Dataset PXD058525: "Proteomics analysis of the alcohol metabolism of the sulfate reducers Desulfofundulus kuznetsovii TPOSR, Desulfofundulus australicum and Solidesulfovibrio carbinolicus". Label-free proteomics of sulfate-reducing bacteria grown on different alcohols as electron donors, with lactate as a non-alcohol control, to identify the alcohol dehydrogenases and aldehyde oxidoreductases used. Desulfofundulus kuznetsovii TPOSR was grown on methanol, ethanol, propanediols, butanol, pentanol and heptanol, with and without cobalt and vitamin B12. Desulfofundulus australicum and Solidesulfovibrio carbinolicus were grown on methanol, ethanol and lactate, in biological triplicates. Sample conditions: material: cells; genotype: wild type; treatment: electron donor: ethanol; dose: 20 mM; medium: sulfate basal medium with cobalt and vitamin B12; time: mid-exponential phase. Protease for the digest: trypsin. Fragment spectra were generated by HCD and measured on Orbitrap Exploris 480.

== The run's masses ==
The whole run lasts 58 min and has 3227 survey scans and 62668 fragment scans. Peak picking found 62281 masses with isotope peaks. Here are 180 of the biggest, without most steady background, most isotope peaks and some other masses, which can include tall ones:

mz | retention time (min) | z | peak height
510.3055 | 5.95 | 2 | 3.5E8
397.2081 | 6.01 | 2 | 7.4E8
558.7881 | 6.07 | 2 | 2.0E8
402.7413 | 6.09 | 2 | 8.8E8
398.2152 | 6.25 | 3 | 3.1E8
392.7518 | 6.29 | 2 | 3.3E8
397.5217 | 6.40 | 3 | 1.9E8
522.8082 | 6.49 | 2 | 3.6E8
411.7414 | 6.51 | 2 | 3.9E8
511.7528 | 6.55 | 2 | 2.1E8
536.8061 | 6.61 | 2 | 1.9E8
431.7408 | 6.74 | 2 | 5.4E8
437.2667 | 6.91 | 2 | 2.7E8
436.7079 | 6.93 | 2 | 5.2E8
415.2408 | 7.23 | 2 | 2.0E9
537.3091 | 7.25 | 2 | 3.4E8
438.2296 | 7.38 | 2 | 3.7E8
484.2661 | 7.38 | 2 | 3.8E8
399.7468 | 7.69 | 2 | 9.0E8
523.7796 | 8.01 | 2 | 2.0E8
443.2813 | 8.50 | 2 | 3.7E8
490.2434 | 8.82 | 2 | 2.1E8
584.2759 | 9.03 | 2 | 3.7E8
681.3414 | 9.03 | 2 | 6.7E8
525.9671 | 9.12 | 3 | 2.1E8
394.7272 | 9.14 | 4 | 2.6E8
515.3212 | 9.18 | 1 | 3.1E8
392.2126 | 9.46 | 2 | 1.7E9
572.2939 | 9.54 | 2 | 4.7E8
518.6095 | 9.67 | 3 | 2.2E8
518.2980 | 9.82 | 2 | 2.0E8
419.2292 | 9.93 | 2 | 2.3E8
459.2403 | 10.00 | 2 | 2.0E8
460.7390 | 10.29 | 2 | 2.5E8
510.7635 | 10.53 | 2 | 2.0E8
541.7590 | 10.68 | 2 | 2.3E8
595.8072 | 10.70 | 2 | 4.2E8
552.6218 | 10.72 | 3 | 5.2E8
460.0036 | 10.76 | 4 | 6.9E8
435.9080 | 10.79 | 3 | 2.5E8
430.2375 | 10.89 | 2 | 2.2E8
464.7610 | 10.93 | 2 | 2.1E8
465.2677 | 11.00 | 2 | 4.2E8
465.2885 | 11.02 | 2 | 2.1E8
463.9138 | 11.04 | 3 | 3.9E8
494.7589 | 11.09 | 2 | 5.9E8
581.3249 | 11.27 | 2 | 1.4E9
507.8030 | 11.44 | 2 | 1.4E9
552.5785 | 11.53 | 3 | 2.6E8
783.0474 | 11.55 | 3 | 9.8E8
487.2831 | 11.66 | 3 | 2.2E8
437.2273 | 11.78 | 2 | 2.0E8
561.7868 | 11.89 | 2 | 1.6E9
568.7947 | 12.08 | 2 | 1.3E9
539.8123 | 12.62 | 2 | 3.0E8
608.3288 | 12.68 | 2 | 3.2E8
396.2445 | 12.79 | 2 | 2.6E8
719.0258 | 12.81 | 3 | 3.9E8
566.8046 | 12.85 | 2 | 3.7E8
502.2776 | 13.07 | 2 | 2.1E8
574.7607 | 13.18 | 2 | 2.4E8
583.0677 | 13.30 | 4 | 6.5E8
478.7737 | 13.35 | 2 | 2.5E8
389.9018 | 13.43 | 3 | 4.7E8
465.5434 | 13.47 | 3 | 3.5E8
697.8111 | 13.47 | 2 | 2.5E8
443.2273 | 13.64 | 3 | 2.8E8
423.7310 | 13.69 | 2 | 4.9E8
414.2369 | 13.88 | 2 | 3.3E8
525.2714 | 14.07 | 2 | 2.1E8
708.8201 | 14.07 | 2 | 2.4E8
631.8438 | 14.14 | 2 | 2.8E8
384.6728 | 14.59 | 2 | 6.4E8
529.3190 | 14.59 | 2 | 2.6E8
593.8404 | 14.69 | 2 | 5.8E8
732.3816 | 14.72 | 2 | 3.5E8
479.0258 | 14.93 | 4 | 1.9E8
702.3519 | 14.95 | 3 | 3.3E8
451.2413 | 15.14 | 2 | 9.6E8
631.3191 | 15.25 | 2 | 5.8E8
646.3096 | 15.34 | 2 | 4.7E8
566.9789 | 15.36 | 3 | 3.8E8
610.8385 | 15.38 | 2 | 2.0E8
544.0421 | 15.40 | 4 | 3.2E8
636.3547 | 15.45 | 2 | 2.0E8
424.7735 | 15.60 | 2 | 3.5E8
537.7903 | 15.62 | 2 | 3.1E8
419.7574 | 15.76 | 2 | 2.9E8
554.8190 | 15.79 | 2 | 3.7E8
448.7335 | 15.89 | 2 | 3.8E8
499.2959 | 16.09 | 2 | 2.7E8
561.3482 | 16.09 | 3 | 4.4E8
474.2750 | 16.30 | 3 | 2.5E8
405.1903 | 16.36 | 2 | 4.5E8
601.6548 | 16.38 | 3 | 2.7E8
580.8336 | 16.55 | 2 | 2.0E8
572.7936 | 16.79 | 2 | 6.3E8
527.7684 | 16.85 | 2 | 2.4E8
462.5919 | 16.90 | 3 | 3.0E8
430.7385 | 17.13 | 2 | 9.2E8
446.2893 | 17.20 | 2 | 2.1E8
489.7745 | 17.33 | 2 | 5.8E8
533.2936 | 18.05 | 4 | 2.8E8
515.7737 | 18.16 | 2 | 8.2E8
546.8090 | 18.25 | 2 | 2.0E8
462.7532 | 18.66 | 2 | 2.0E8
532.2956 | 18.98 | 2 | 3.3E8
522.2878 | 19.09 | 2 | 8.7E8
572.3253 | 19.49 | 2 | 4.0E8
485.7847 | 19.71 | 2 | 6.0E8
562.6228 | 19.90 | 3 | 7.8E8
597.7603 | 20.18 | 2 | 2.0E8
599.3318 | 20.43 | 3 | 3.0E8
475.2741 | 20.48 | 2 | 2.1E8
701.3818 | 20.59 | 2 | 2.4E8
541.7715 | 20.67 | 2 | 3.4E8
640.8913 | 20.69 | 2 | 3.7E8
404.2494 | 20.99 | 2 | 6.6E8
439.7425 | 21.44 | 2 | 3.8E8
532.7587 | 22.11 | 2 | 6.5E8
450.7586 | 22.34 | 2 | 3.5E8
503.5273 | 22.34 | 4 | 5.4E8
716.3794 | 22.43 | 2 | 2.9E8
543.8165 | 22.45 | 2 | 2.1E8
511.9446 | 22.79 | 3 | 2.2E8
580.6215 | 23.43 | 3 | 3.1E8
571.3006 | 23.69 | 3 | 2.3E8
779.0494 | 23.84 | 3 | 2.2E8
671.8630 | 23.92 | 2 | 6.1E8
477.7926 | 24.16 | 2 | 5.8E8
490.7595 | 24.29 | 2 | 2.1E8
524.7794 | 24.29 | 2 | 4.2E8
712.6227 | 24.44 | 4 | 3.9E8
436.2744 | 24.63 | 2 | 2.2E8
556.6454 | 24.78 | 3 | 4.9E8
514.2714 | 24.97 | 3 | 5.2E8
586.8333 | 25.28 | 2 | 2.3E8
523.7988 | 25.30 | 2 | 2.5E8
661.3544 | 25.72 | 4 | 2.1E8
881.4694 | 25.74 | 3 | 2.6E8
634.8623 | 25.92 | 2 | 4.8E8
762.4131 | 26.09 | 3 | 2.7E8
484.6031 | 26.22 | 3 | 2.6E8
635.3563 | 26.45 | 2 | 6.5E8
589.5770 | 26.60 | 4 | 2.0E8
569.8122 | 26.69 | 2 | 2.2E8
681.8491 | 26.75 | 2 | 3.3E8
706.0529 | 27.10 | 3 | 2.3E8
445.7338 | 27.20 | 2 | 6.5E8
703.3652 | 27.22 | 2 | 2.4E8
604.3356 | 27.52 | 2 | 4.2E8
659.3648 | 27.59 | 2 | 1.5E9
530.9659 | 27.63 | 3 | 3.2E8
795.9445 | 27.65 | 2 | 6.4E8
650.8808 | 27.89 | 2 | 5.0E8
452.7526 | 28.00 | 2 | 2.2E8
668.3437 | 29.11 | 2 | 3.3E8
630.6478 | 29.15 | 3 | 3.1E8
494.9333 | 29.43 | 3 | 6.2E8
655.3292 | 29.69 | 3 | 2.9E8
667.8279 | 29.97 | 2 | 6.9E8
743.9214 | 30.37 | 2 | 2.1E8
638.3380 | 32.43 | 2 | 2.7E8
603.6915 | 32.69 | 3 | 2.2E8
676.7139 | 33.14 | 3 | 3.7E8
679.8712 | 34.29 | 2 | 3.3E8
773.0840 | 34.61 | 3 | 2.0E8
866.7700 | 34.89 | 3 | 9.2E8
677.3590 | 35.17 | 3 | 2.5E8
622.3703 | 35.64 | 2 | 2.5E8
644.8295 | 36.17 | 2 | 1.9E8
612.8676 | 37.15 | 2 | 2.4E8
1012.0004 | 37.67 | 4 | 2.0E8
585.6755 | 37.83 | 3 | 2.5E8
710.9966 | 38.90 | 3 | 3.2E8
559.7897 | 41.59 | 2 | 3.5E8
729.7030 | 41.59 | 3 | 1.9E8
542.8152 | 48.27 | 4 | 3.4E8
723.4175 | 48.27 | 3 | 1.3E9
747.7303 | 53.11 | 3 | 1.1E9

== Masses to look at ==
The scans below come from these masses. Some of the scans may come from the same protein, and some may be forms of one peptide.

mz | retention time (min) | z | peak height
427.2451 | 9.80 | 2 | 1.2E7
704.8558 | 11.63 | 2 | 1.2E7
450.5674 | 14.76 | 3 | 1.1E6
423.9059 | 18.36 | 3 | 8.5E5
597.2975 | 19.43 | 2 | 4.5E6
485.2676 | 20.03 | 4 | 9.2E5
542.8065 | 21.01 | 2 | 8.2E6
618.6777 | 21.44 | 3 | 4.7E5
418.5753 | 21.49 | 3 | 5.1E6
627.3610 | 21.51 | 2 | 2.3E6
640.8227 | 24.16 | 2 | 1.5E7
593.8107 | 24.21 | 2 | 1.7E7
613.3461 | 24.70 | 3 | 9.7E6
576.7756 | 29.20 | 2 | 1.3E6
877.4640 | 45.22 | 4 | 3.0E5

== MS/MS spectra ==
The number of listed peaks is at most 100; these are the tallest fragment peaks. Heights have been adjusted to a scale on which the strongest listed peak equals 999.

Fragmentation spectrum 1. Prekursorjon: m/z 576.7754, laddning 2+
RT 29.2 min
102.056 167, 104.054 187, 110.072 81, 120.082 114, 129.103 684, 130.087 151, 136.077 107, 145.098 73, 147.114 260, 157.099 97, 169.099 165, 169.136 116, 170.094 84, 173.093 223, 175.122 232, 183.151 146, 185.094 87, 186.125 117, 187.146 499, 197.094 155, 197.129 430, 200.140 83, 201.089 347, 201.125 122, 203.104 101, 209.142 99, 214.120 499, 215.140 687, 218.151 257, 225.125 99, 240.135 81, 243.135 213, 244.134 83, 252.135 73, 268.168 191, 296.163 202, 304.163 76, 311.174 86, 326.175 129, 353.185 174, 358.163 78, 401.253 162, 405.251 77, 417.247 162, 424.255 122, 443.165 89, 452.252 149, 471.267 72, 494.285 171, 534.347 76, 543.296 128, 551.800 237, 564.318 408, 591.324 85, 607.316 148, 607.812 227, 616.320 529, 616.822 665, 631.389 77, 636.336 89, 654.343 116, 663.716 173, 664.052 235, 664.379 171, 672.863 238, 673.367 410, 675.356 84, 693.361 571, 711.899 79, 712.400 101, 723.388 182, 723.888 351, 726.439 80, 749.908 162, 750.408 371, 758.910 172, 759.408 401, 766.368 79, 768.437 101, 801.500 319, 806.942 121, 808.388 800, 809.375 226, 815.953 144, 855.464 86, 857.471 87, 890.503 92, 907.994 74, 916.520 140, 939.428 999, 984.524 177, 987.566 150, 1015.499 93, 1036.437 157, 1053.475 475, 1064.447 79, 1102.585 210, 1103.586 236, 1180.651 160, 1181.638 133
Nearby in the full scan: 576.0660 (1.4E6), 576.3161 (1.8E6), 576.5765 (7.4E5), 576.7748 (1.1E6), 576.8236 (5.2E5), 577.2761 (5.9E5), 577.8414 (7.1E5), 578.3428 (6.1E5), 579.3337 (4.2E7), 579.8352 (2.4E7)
Ions assigned:
175.122: y1
304.163: y2
417.247: y3
564.318: y4
693.361: y5
808.388: y6
939.428: y7
1053.475: y8
214.120: b2
675.356: y5-18
1036.437: y8-17
197.094: b2-17
443.165: b4-17
186.125: a2
102.056: immonium E
104.054: immonium M
120.082: immonium F
Candidate: VNMDEFLER
Confidence: firm
Lower-ranked matches: -
Further peaks fit a co-eluting peptide: ELAGVTTLATLEDADGLREKAK (4+), giving y1 147.114, y2 218.151, b2 243.135, y5 631.389, y7 801.500, y9 987.566, y10 1102.585

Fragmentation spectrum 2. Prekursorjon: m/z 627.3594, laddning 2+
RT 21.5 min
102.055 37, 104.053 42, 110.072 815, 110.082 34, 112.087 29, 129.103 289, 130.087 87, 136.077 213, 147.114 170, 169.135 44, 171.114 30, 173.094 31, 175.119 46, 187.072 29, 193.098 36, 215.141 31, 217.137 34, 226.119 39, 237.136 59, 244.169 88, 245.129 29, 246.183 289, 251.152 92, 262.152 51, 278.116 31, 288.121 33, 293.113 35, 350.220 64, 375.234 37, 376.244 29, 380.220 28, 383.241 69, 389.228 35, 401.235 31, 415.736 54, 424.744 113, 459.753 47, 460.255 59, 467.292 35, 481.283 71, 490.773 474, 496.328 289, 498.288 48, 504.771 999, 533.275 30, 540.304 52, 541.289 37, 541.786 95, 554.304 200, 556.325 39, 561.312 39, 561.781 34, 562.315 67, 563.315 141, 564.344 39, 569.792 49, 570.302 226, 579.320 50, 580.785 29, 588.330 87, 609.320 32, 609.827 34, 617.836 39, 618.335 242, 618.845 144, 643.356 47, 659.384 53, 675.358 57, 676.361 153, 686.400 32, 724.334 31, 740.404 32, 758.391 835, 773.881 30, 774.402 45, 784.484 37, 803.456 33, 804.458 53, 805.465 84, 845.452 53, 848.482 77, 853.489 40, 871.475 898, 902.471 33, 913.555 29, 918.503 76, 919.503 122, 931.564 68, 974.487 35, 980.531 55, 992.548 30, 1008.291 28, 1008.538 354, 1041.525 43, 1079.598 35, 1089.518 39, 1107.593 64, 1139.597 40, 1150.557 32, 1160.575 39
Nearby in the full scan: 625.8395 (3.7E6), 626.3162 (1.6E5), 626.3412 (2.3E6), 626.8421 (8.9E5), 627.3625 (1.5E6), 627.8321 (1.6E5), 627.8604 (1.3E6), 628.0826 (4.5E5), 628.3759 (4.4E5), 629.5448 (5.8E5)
Ions assigned:
147.114: y1
246.183: y2
383.241: y3
496.328: y4
740.404: y6
853.489: y7
245.129: b2
401.235: b3
643.356: b5
758.391: b6
871.475: b7
1008.538: b8
504.771: b8^2
1107.593: b9
554.304: b9^2
129.103: y1-18
130.087: y1-17
992.548: y8-17
217.137: a2
618.845: precursor-17^2
237.136: int(HV)
251.152: int(LH)
350.220: int(LHV)
102.055: immonium E
104.053: immonium M
110.072: immonium H
112.087: immonium R-17
Candidate: MLRIEDLHVK
Confidence: firm
Lower-ranked matches: -

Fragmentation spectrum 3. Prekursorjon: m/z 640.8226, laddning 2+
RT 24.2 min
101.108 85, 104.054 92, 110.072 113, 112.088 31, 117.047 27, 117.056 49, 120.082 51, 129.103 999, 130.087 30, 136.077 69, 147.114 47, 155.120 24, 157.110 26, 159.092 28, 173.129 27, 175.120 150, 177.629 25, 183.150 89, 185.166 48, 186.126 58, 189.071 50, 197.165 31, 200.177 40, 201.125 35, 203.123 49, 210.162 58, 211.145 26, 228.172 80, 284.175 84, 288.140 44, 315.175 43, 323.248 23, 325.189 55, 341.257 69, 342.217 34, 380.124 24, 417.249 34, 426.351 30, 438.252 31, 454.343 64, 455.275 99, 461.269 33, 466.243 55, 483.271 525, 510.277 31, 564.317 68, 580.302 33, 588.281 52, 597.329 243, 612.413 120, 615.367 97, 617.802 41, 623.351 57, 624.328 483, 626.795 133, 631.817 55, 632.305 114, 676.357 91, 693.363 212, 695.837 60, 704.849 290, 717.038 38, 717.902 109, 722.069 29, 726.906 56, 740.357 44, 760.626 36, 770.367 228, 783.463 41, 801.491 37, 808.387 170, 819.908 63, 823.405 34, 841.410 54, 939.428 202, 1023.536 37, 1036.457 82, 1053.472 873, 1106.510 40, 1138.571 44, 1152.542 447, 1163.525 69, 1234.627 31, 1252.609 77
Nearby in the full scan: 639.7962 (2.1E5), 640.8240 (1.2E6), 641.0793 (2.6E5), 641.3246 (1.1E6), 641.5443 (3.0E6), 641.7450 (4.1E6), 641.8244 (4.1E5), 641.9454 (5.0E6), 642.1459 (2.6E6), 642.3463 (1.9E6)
Relative to scan 1, the neutral mass is about 128.09 Da heavier. The peaks in common include scan 1's y1, y3, y4, y5, y6, y7 and y8. Shifted by that mass: that scan's b2 to 342.217 (b3 here).
Ions assigned:
175.120: y1
417.249: y3
564.317: y4
693.363: y5
808.387: y6
939.428: y7
1053.472: y8
1152.542: y9
228.172: b2
342.217: b3
588.281: b5
157.110: y1-18
210.162: b2-18
211.145: b2-17
325.189: b3-17
101.108: a1
200.177: a2
631.817: precursor-18^2
632.305: precursor-17^2
104.054: immonium M
112.088: immonium R-17
120.082: immonium F
Candidate: KVNMDEFLER
Confidence: firm
Lower-ranked matches: -

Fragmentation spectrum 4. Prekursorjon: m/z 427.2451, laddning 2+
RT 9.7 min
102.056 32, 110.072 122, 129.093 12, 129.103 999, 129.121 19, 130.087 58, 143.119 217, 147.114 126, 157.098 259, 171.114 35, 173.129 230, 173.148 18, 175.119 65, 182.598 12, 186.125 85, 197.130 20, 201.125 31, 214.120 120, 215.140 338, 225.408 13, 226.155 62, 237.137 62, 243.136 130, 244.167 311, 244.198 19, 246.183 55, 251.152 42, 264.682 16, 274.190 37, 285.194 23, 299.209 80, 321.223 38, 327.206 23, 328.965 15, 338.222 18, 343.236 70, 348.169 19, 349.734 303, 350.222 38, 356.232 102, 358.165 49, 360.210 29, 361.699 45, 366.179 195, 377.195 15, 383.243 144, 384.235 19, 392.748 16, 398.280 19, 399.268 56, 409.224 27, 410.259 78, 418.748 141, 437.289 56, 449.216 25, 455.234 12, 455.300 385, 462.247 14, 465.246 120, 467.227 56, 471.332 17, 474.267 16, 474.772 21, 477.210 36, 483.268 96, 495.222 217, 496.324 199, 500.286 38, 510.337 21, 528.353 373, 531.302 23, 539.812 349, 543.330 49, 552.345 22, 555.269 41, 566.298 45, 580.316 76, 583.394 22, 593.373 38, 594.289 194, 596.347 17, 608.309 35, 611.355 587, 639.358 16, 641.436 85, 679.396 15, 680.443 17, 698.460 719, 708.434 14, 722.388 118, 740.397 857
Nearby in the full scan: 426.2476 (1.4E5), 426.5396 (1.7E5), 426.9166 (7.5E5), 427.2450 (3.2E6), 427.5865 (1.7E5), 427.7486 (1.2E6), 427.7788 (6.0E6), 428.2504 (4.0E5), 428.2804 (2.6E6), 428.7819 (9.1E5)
Relative to scan 2, the neutral mass is about 400.23 Da lighter. Recurring here: scan 2's y1, y2, y3, y4 and y6. Shifted by that mass: that scan's b6 to 358.165 (b3 here), b8 to 608.309 (b5 here).
Ions assigned:
147.114: y1
246.183: y2
383.243: y3
496.324: y4
611.355: y5
740.397: y6
243.136: b2
358.165: b3
608.309: b5
129.103: y1-18
130.087: y1-17
722.388: y6-18
361.699: y6-18^2
215.140: a2
580.316: a5
350.222: int(LHV)
366.179: int(DLH)
465.246: int(DLHV)
495.222: int(EDLH)
102.056: immonium E
110.072: immonium H
Candidate: IEDLHVK
Confidence: firm
Lower-ranked matches: -
Further peaks fit a co-eluting peptide: GVGIGKVPK (2+), giving b2 157.098, b3 214.120, y2 244.167, b4 327.206, y3 343.236, y4 471.332, y5 528.353, y6 641.436, y7 698.460

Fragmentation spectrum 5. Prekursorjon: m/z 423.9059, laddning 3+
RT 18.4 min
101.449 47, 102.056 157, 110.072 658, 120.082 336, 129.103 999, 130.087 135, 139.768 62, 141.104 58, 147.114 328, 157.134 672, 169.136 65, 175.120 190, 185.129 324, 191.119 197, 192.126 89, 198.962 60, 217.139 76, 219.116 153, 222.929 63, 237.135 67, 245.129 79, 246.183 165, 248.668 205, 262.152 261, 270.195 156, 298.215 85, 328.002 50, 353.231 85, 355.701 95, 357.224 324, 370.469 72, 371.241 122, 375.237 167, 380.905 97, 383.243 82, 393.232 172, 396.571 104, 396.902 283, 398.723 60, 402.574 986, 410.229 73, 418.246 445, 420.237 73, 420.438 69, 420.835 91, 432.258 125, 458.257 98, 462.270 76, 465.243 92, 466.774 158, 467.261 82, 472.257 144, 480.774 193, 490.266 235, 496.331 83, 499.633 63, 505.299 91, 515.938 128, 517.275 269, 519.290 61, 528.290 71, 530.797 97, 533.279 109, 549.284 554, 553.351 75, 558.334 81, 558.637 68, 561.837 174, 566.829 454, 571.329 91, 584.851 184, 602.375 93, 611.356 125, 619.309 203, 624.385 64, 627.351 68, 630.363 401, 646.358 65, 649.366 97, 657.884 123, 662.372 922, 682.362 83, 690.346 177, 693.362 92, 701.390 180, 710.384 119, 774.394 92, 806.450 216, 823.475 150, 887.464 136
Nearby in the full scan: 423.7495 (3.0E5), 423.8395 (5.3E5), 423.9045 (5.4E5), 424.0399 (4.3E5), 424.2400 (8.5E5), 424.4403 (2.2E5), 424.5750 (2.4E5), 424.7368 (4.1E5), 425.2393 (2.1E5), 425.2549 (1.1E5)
Compared with scan 2, the neutral mass is about 15.99 Da heavier. The peaks in common include that scan's y1, y2, y3 and y4. Moved by the same mass: that scan's b6 to 774.394, b7 to 887.464.
Ions assigned:
147.114: y1
246.183: y2
383.243: y3
192.126: y3^2
496.331: y4
248.668: y4^2
611.356: y5
505.299: y8^2
561.837: y9^2
774.394: b6
887.464: b7
129.103: y1-18
130.087: y1-17
418.246: y7-18^2
353.231: b3-64
710.384: b6-64
823.475: b7-64
402.574: precursor-64^3
102.056: immonium E
110.072: immonium H
Candidate: M[+15.9949]LRIEDLHVK
Confidence: good
Lower-ranked matches: -

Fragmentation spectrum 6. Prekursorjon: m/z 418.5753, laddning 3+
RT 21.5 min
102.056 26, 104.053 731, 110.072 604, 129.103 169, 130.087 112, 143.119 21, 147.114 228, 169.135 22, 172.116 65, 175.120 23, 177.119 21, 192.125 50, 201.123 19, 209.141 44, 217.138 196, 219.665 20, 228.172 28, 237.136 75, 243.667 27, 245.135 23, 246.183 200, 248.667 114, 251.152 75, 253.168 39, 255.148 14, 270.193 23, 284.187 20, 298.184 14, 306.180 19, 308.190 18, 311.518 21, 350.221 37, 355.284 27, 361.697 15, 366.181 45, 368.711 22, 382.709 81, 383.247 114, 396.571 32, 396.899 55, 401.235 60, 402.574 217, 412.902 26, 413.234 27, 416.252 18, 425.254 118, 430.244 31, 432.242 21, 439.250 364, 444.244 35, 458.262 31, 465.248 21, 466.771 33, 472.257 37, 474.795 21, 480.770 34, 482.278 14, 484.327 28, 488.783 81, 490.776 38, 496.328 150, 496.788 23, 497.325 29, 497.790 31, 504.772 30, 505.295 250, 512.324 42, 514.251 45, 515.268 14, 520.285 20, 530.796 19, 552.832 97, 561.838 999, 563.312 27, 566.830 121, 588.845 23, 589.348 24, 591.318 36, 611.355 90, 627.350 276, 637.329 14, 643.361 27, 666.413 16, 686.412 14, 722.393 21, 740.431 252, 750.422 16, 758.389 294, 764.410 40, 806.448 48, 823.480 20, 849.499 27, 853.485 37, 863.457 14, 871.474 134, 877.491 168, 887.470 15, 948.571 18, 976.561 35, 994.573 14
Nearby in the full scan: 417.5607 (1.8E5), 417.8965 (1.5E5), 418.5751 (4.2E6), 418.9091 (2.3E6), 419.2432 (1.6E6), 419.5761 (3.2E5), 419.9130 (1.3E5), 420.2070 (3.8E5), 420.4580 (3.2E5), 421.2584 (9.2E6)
Same neutral mass as scan 2, in a different charge state and at about the same time. The peaks in common include that scan's b6, b7, b8^2, y1, y2, y3, y4 and y7.
Ions assigned:
147.114: y1
246.183: y2
383.247: y3
192.125: y3^2
496.328: y4
248.667: y4^2
611.355: y5
306.180: y5^2
853.485: y7
505.295: y8^2
561.838: y9^2
245.135: b2
401.235: b3
201.123: b3^2
643.361: b5
758.389: b6
871.474: b7
504.772: b8^2
129.103: y1-18
130.087: y1-17
228.172: y2-18
722.393: y6-18
361.697: y6-18^2
496.788: y8-17^2
552.832: y9-18^2
217.138: a2
412.902: precursor-17^3
209.141: int(HV-28)
237.136: int(HV)
251.152: int(LH)
270.193: int(LR)
350.221: int(LHV)
366.181: int(DLH)
465.248: int(DLHV)
512.324: int(LRIE)
102.056: immonium E
104.053: immonium M
110.072: immonium H
413.234: precursor-17^3 13C
Candidate: MLRIEDLHVK
Confidence: firm
Lower-ranked matches: -

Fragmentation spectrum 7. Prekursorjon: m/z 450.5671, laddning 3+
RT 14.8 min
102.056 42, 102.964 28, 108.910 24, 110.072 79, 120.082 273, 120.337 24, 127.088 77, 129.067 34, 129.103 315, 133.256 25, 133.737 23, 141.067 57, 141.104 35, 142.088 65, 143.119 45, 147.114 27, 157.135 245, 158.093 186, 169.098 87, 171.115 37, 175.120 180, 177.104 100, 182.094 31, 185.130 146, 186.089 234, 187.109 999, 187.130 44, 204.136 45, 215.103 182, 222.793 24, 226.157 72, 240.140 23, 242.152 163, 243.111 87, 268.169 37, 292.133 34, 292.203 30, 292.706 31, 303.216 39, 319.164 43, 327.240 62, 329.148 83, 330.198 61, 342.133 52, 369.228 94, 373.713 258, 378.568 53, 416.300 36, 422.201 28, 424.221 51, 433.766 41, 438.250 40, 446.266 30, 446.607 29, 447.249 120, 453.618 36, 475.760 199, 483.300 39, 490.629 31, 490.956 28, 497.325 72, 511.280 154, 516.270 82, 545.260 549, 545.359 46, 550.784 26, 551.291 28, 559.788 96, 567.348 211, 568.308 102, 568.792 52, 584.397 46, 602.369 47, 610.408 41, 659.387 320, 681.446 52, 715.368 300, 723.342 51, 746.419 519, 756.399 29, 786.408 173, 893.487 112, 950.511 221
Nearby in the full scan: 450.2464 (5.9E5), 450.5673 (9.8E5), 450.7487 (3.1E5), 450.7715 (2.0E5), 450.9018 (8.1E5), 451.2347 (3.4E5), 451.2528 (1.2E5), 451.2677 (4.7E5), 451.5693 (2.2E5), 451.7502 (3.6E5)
Ions assigned:
175.120: y1
303.216: y2
416.300: y3
602.369: y5
659.387: y6
330.198: y6^2
746.419: y7
373.713: y7^2
893.487: y8
447.249: y8^2
950.511: y9
475.760: y9^2
511.280: y10^2
215.103: b2
329.148: b3
158.093: y1-17
559.788: y11-17^2
187.109: a2
129.067: int(AG)
186.089: int(NA)
243.111: int(NAG)
292.133: int(GFS)
102.056: immonium E
120.082: immonium F
Candidate: DVNAGFSGGEIKR
Confidence: firm
Lower-ranked matches: -
Further peaks fit a co-eluting peptide: LAGLPEDGK (2+), giving y1 147.114, b2 185.130, y2 204.136, b3 242.152, y3 319.164, y5 545.260, y7 715.368, y8 786.408

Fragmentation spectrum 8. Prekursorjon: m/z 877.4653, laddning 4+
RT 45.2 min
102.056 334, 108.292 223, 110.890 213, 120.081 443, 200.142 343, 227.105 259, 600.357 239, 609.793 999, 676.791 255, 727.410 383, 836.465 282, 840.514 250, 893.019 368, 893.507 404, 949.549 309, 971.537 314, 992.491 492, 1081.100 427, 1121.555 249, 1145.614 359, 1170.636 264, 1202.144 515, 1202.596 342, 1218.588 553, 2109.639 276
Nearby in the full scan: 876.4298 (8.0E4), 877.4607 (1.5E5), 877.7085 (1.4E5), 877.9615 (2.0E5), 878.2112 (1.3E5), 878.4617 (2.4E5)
Ions assigned:
992.491: y9
1218.588: y11
609.793: y11^2
727.410: b6
971.537: b8
1170.636: b10
836.465: b14^2
893.019: b15^2
949.549: b16^2
227.105: int(EP)
102.056: immonium E
120.081: immonium F
Candidate: RSELLQLMAQKPYLLLFDEPESGVDLENMK
Confidence: good
Lower-ranked matches: -

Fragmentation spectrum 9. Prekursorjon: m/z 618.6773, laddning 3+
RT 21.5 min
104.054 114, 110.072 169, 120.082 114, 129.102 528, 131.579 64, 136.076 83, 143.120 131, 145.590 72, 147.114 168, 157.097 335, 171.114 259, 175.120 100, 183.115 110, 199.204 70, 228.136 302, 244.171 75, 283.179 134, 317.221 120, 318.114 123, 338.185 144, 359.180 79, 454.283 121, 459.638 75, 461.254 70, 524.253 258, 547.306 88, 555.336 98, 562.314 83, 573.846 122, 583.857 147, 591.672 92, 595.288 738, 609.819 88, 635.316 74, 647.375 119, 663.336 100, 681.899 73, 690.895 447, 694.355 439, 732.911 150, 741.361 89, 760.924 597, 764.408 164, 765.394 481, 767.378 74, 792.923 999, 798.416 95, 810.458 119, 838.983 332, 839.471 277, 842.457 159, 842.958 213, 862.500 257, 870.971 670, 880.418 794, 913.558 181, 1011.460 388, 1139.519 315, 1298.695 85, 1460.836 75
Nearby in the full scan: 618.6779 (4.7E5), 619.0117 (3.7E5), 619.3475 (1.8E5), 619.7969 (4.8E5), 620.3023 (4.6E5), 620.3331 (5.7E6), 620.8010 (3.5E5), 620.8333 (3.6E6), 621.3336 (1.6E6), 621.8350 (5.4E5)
Ions assigned:
147.114: y1
317.221: y3
454.283: y4
573.846: y10^2
647.375: y11^2
690.895: y12^2
764.408: y13^2
792.923: y14^2
842.457: y15^2
870.971: y16^2
171.114: b2
129.102: y1-18
681.899: y12-18^2
760.924: y14-64^2
810.458: y15-64^2
635.316: b12-18^2
143.120: a2
104.054: immonium M
110.072: immonium H
120.082: immonium F
842.958: y15^2 13C
Candidate: LGVGM[+15.9949]SFQRPPTIHGLK
Confidence: firm
Lower-ranked matches: -

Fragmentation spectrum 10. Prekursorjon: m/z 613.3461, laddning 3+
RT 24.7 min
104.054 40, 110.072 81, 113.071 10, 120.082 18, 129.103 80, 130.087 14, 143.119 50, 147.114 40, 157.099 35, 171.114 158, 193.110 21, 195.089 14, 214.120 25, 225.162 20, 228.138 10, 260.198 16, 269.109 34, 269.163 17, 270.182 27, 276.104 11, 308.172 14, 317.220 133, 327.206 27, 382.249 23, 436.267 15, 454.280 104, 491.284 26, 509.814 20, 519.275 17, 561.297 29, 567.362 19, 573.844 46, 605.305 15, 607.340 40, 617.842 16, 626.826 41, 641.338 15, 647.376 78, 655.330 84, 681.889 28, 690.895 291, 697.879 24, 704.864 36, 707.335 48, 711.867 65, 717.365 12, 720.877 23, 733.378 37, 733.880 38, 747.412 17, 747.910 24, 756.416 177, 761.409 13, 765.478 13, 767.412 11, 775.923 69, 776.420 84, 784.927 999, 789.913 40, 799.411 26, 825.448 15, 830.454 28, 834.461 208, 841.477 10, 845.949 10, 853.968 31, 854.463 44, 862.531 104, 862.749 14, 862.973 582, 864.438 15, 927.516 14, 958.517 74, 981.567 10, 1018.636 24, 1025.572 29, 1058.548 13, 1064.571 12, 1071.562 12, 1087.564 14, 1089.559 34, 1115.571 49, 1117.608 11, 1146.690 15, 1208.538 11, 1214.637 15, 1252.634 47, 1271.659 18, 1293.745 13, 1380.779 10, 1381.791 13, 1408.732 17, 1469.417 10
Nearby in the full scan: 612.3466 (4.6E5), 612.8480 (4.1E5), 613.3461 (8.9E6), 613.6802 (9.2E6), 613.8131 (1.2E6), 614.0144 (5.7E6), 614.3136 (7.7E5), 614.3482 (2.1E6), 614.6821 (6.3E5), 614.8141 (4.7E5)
Compared with scan 9, the neutral mass is about 15.99 Da lighter. The peaks in common include that scan's b2, y1, y3, y4, y10^2, y11^2 and y12^2. Shifted by that mass, divided by the ion's charge: that scan's y13^2 to 756.416, y14^2 to 784.927, y15^2 to 834.461, y16^2 to 862.973.
Ions assigned:
147.114: y1
260.198: y2
317.220: y3
454.280: y4
567.362: y5
509.814: y9^2
1146.690: y10
573.844: y10^2
1293.745: y11
647.376: y11^2
1380.779: y12
690.895: y12^2
756.416: y13^2
784.927: y14^2
834.461: y15^2
862.973: y16^2
171.114: b2
270.182: b3
327.206: b4
1271.659: b12
761.409: b14^2
789.913: b15^2
129.103: y1-18
130.087: y1-17
436.267: y4-18
681.889: y12-18^2
747.412: y13-18^2
747.910: y13-17^2
775.923: y14-18^2
776.420: y14-17^2
825.448: y15-18^2
853.968: y16-18^2
854.463: y16-17^2
143.119: a2
607.340: precursor-18^3
157.099: int(GV)
195.089: int(HG)
214.120: int(GVG)
276.104: int(GMS)
308.172: int(IHG)
104.054: immonium M
110.072: immonium H
120.082: immonium F
1381.791: y12 13C
Candidate: LGVGMSFQRPPTIHGLK
Confidence: firm
Lower-ranked matches: -

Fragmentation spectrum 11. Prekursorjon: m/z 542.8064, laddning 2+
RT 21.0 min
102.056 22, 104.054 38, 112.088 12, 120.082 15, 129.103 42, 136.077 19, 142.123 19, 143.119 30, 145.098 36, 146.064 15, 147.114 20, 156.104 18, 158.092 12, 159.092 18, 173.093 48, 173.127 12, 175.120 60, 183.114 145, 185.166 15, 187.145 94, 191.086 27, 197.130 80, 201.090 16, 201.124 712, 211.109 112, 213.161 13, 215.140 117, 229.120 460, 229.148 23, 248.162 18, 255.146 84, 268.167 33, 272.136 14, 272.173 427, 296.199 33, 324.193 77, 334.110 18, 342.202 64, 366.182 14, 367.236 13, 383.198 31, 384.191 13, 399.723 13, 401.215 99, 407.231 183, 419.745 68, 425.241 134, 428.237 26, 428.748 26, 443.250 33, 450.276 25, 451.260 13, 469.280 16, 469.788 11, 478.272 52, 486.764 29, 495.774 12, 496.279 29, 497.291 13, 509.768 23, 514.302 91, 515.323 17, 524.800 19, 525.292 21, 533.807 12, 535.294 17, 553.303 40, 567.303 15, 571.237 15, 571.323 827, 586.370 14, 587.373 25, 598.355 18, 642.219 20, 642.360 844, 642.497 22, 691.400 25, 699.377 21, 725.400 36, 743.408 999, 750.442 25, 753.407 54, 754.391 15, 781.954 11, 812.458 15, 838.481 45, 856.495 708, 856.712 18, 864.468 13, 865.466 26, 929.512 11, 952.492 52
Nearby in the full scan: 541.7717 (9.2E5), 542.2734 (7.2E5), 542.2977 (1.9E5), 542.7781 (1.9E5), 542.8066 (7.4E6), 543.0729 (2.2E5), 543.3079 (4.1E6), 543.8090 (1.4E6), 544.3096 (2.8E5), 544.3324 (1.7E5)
Ions assigned:
175.120: y1
272.173: y2
401.215: y3
514.302: y4
571.323: y5
642.360: y6
743.408: y7
856.495: y8
428.748: y8^2
229.120: b2
342.202: b3
443.250: b4
158.092: y1-17
255.146: y2-17
384.191: y3-17
725.400: y7-18
838.481: y8-18
419.745: y8-18^2
469.280: y9-18^2
211.109: b2-18
324.193: b3-18
425.241: b4-18
496.279: b5-18
553.303: b6-18
102.056: a1
201.124: a2
533.807: precursor-18^2
145.098: int(TA-28)
173.093: int(TA)
185.166: int(VL-28)
187.145: int(LT-28)
197.130: int(LT-18)
213.161: int(VL)
215.140: int(LT)
112.088: immonium R-17
Candidate: EVLTAGLEPR
Confidence: firm
Lower-ranked matches: -

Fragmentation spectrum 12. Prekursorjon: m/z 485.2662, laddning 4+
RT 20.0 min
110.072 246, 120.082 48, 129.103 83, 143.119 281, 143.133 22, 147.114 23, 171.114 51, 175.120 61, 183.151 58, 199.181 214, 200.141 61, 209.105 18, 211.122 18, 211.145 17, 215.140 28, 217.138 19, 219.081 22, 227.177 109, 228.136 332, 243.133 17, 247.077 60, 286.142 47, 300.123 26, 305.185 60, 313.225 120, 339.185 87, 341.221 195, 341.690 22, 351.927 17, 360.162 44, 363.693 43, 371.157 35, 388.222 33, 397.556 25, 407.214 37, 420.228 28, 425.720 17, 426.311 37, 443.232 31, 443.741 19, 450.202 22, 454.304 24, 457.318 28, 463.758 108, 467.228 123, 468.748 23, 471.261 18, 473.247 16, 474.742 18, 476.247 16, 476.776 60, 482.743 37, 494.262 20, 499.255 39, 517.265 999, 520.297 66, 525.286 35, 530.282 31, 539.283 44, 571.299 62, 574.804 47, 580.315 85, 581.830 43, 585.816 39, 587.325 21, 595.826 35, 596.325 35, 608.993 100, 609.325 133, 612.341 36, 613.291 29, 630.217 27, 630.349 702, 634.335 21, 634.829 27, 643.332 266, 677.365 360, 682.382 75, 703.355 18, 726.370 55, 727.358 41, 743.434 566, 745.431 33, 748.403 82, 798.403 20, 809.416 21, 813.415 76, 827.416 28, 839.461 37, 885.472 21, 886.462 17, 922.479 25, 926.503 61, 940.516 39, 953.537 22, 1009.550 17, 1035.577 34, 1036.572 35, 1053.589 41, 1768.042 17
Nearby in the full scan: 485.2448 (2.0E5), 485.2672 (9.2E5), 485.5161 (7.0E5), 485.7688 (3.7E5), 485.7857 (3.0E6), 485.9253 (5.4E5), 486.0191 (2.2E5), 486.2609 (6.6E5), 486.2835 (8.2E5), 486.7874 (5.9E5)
Ions assigned:
175.120: y1
467.228: y3
580.315: y4
677.365: y5
339.185: y5^2
748.403: y6
885.472: y7
443.232: y7^2
571.299: y14^3
608.993: y15^3
227.177: b2
839.461: b7
420.228: b7^2
476.776: b8^2
1053.589: b9
595.826: b10^2
397.556: b10^3
450.202: y3-17
1035.577: b9-18
1036.572: b9-17
587.325: b10-17^2
199.181: a2
110.072: immonium H
120.082: immonium F
596.325: b10^2 13C
609.325: y15^3 13C
Candidate: ILFRGHDITHAPIYER
Confidence: firm
Lower-ranked matches: -
Further peaks fit a co-eluting peptide: GGIIIPDSAK (2+), giving y1 147.114, b3 228.136, y3 305.185, b4 341.221, b5 454.304, y5 517.265, y6 630.349, y7 743.434

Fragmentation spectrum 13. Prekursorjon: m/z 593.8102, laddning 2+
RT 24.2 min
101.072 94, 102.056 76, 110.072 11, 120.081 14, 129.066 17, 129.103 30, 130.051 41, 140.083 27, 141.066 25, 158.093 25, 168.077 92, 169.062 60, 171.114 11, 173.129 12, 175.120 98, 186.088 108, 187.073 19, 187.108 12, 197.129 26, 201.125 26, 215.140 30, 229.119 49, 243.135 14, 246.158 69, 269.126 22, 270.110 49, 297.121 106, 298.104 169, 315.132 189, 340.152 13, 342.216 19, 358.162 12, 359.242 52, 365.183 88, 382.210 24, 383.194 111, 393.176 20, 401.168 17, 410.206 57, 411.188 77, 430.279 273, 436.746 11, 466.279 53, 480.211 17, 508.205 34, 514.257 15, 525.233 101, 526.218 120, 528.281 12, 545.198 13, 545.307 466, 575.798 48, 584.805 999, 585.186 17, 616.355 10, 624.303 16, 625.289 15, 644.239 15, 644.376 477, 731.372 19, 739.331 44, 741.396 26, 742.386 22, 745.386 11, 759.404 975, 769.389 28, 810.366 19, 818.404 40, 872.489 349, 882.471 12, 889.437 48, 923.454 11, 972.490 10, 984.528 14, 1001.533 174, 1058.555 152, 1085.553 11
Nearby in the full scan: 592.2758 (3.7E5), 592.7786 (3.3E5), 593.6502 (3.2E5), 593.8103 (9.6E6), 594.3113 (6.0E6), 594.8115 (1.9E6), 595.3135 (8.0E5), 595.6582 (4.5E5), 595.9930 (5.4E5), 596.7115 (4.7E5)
Ions assigned:
175.120: y1
246.158: y2
359.242: y3
430.279: y4
545.307: y5
644.376: y6
759.404: y7
872.489: y8
436.746: y8^2
1001.533: y9
1058.555: y10
186.088: b2
315.132: b3
342.216: y3-17
528.281: y5-17
741.396: y7-18
168.077: b2-18
169.062: b2-17
297.121: b3-18
298.104: b3-17
410.206: b4-18
411.188: b4-17
525.233: b5-18
526.218: b5-17
624.303: b6-18
625.289: b6-17
739.331: b7-18
810.366: b8-18
923.454: b9-18
101.072: a1
158.093: a2
584.805: precursor-18^2
187.073: int(GE)
201.125: int(ID-28)
215.140: int(EI-28)
229.119: int(ID)
243.135: int(EI)
340.152: int(EID-18)
358.162: int(EID)
401.168: int(DVDA)
102.056: immonium E
Candidate: QGEIDVDALAR
Confidence: firm
Lower-ranked matches: -

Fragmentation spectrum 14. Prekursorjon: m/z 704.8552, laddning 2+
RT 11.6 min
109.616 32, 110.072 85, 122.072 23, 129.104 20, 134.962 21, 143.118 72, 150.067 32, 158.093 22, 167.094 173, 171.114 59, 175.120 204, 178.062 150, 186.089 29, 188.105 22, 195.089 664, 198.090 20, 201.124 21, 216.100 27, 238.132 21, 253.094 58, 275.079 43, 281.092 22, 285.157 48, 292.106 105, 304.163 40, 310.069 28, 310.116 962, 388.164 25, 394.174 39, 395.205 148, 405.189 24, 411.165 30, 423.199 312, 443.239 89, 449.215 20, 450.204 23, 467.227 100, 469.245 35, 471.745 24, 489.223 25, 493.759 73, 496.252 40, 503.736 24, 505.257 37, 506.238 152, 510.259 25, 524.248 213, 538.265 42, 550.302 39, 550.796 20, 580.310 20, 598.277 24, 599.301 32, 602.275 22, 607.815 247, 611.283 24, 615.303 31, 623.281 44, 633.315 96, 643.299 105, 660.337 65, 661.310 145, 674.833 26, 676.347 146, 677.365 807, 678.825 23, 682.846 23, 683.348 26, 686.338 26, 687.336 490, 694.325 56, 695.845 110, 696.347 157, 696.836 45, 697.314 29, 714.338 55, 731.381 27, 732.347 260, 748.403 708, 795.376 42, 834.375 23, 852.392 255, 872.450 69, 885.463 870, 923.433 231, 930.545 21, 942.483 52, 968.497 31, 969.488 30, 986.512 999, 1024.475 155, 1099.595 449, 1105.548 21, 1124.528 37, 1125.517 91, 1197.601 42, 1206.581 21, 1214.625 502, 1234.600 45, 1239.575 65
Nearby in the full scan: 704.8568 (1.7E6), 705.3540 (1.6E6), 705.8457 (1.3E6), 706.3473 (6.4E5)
Against scan 12, this peptide measures about 529.34 Da lighter. Shared peaks include that scan's y1, y3, y4, y5, y6, y7 and y7^2. Shifted by that mass: scan 12's b7 to 310.116 (b3 here), b9 to 524.248 (b5 here).
Ions assigned:
175.120: y1
304.163: y2
467.227: y3
580.310: y4
677.365: y5
748.403: y6
885.463: y7
443.239: y7^2
986.512: y8
493.759: y8^2
1099.595: y9
550.302: y9^2
1214.625: y10
607.815: y10^2
676.347: y11^2
195.089: b2
310.116: b3
423.199: b4
524.248: b5
661.310: b6
732.347: b7
942.483: b9
471.745: b9^2
1105.548: b10
1234.600: b11
158.093: y1-17
449.215: y3-18
450.204: y3-17
660.337: y5-17
731.381: y6-17
968.497: y8-18
969.488: y8-17
1197.601: y10-17
599.301: y10-17^2
292.106: b3-18
405.189: b4-18
506.238: b5-18
643.299: b6-18
714.338: b7-18
167.094: a2
395.205: a4
496.252: a5
633.315: a6
695.845: precursor-18^2
696.347: precursor-17^2
253.094: int(HD)
110.072: immonium H
Candidate: GHDITHAPIYER
Confidence: firm
Lower-ranked matches: -

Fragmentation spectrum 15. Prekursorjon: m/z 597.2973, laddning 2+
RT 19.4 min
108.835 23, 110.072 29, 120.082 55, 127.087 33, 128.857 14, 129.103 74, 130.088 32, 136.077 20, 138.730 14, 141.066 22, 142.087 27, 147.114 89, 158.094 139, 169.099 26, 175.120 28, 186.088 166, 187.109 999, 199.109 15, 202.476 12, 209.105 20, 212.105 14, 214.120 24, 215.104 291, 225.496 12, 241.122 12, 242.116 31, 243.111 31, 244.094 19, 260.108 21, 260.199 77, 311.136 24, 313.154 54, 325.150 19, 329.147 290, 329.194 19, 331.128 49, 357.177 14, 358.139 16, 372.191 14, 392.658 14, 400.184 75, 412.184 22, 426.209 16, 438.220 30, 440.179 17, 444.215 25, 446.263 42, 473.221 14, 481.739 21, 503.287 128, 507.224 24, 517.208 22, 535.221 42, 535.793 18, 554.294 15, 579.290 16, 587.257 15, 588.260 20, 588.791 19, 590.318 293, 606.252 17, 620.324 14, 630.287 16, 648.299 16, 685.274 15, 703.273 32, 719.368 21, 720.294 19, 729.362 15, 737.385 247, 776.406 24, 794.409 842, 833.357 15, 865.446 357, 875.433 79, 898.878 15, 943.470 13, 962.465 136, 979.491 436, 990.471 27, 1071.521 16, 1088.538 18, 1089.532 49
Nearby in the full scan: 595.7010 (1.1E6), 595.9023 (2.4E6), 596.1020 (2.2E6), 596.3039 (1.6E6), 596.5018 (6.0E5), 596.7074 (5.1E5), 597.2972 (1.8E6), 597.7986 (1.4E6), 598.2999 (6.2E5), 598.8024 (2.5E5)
Against scan 7, the neutral mass is about 156.10 Da lighter. Recurring here: that scan's b2 and b3. Shifted by that mass: scan 7's y2 to 147.114 (y1 here), y3 to 260.199 (y2 here), y5 to 446.263 (y4 here), y6 to 503.287 (y5 here), y7 to 590.318 (y6 here).
Ions assigned:
147.114: y1
260.199: y2
446.263: y4
503.287: y5
590.318: y6
737.385: y7
794.409: y8
865.446: y9
979.491: y10
215.104: b2
329.147: b3
400.184: b4
129.103: y1-18
130.088: y1-17
962.465: y10-17
481.739: y10-17^2
311.136: b3-18
440.179: b5-17
187.109: a2
372.191: a4
158.094: int(NA-28)
186.088: int(NA)
214.120: int(VN)
243.111: int(NAG)
244.094: int(GGE)
331.128: int(SGGE)
357.177: int(GGEI)
120.082: immonium F
Candidate: DVNAGFSGGEIK
Confidence: firm
Lower-ranked matches: -

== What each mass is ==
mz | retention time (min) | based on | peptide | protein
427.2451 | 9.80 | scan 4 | IEDLHVK | ABC transporter ATP-binding protein (A0A4P6HKW6)
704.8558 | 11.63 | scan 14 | GHDITHAPIYER | ABC transporter ATP-binding protein (A0A4P6HKW6)
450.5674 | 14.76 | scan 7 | DVNAGFSGGEIKR | ABC transporter ATP-binding protein (A0A4P6HKW6)
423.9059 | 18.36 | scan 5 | M[+15.9949]LRIEDLHVK | ABC transporter ATP-binding protein (A0A4P6HKW6)
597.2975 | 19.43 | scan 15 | DVNAGFSGGEIK | ABC transporter ATP-binding protein (A0A4P6HKW6)
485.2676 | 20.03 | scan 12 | ILFRGHDITHAPIYER | ABC transporter ATP-binding protein (A0A4P6HKW6)
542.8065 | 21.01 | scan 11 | EVLTAGLEPR | ABC transporter ATP-binding protein (A0A4P6HKW6)
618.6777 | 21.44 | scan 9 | LGVGM[+15.9949]SFQRPPTIHGLK | ABC transporter ATP-binding protein (A0A4P6HKW6)
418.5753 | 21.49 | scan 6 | MLRIEDLHVK | ABC transporter ATP-binding protein (A0A4P6HKW6)
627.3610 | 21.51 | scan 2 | MLRIEDLHVK | ABC transporter ATP-binding protein (A0A4P6HKW6)
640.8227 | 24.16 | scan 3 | KVNMDEFLER | ABC transporter ATP-binding protein (A0A4P6HKW6)
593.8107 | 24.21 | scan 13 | QGEIDVDALAR | ABC transporter ATP-binding protein (A0A4P6HKW6)
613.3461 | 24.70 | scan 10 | LGVGMSFQRPPTIHGLK | ABC transporter ATP-binding protein (A0A4P6HKW6)
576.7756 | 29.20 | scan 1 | VNMDEFLER | ABC transporter ATP-binding protein (A0A4P6HKW6)
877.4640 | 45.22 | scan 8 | RSELLQLMAQKPYLLLFDEPESGVDLENMK | ABC transporter ATP-binding protein (A0A4P6HKW6)

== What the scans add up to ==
- Scans 1, 2, 3, 4, 5, 6, 7, 8, 9, 10, 11, 12, 13, 14 and 15: 12 peptides of ABC transporter ATP-binding protein (C3Y92_11285, A0A4P6HKW6, Solidesulfovibrio carbinolicus). These scans cover residues 1-10, 60-75, 78-94, 105-167 and 175-184 of its 253 residues.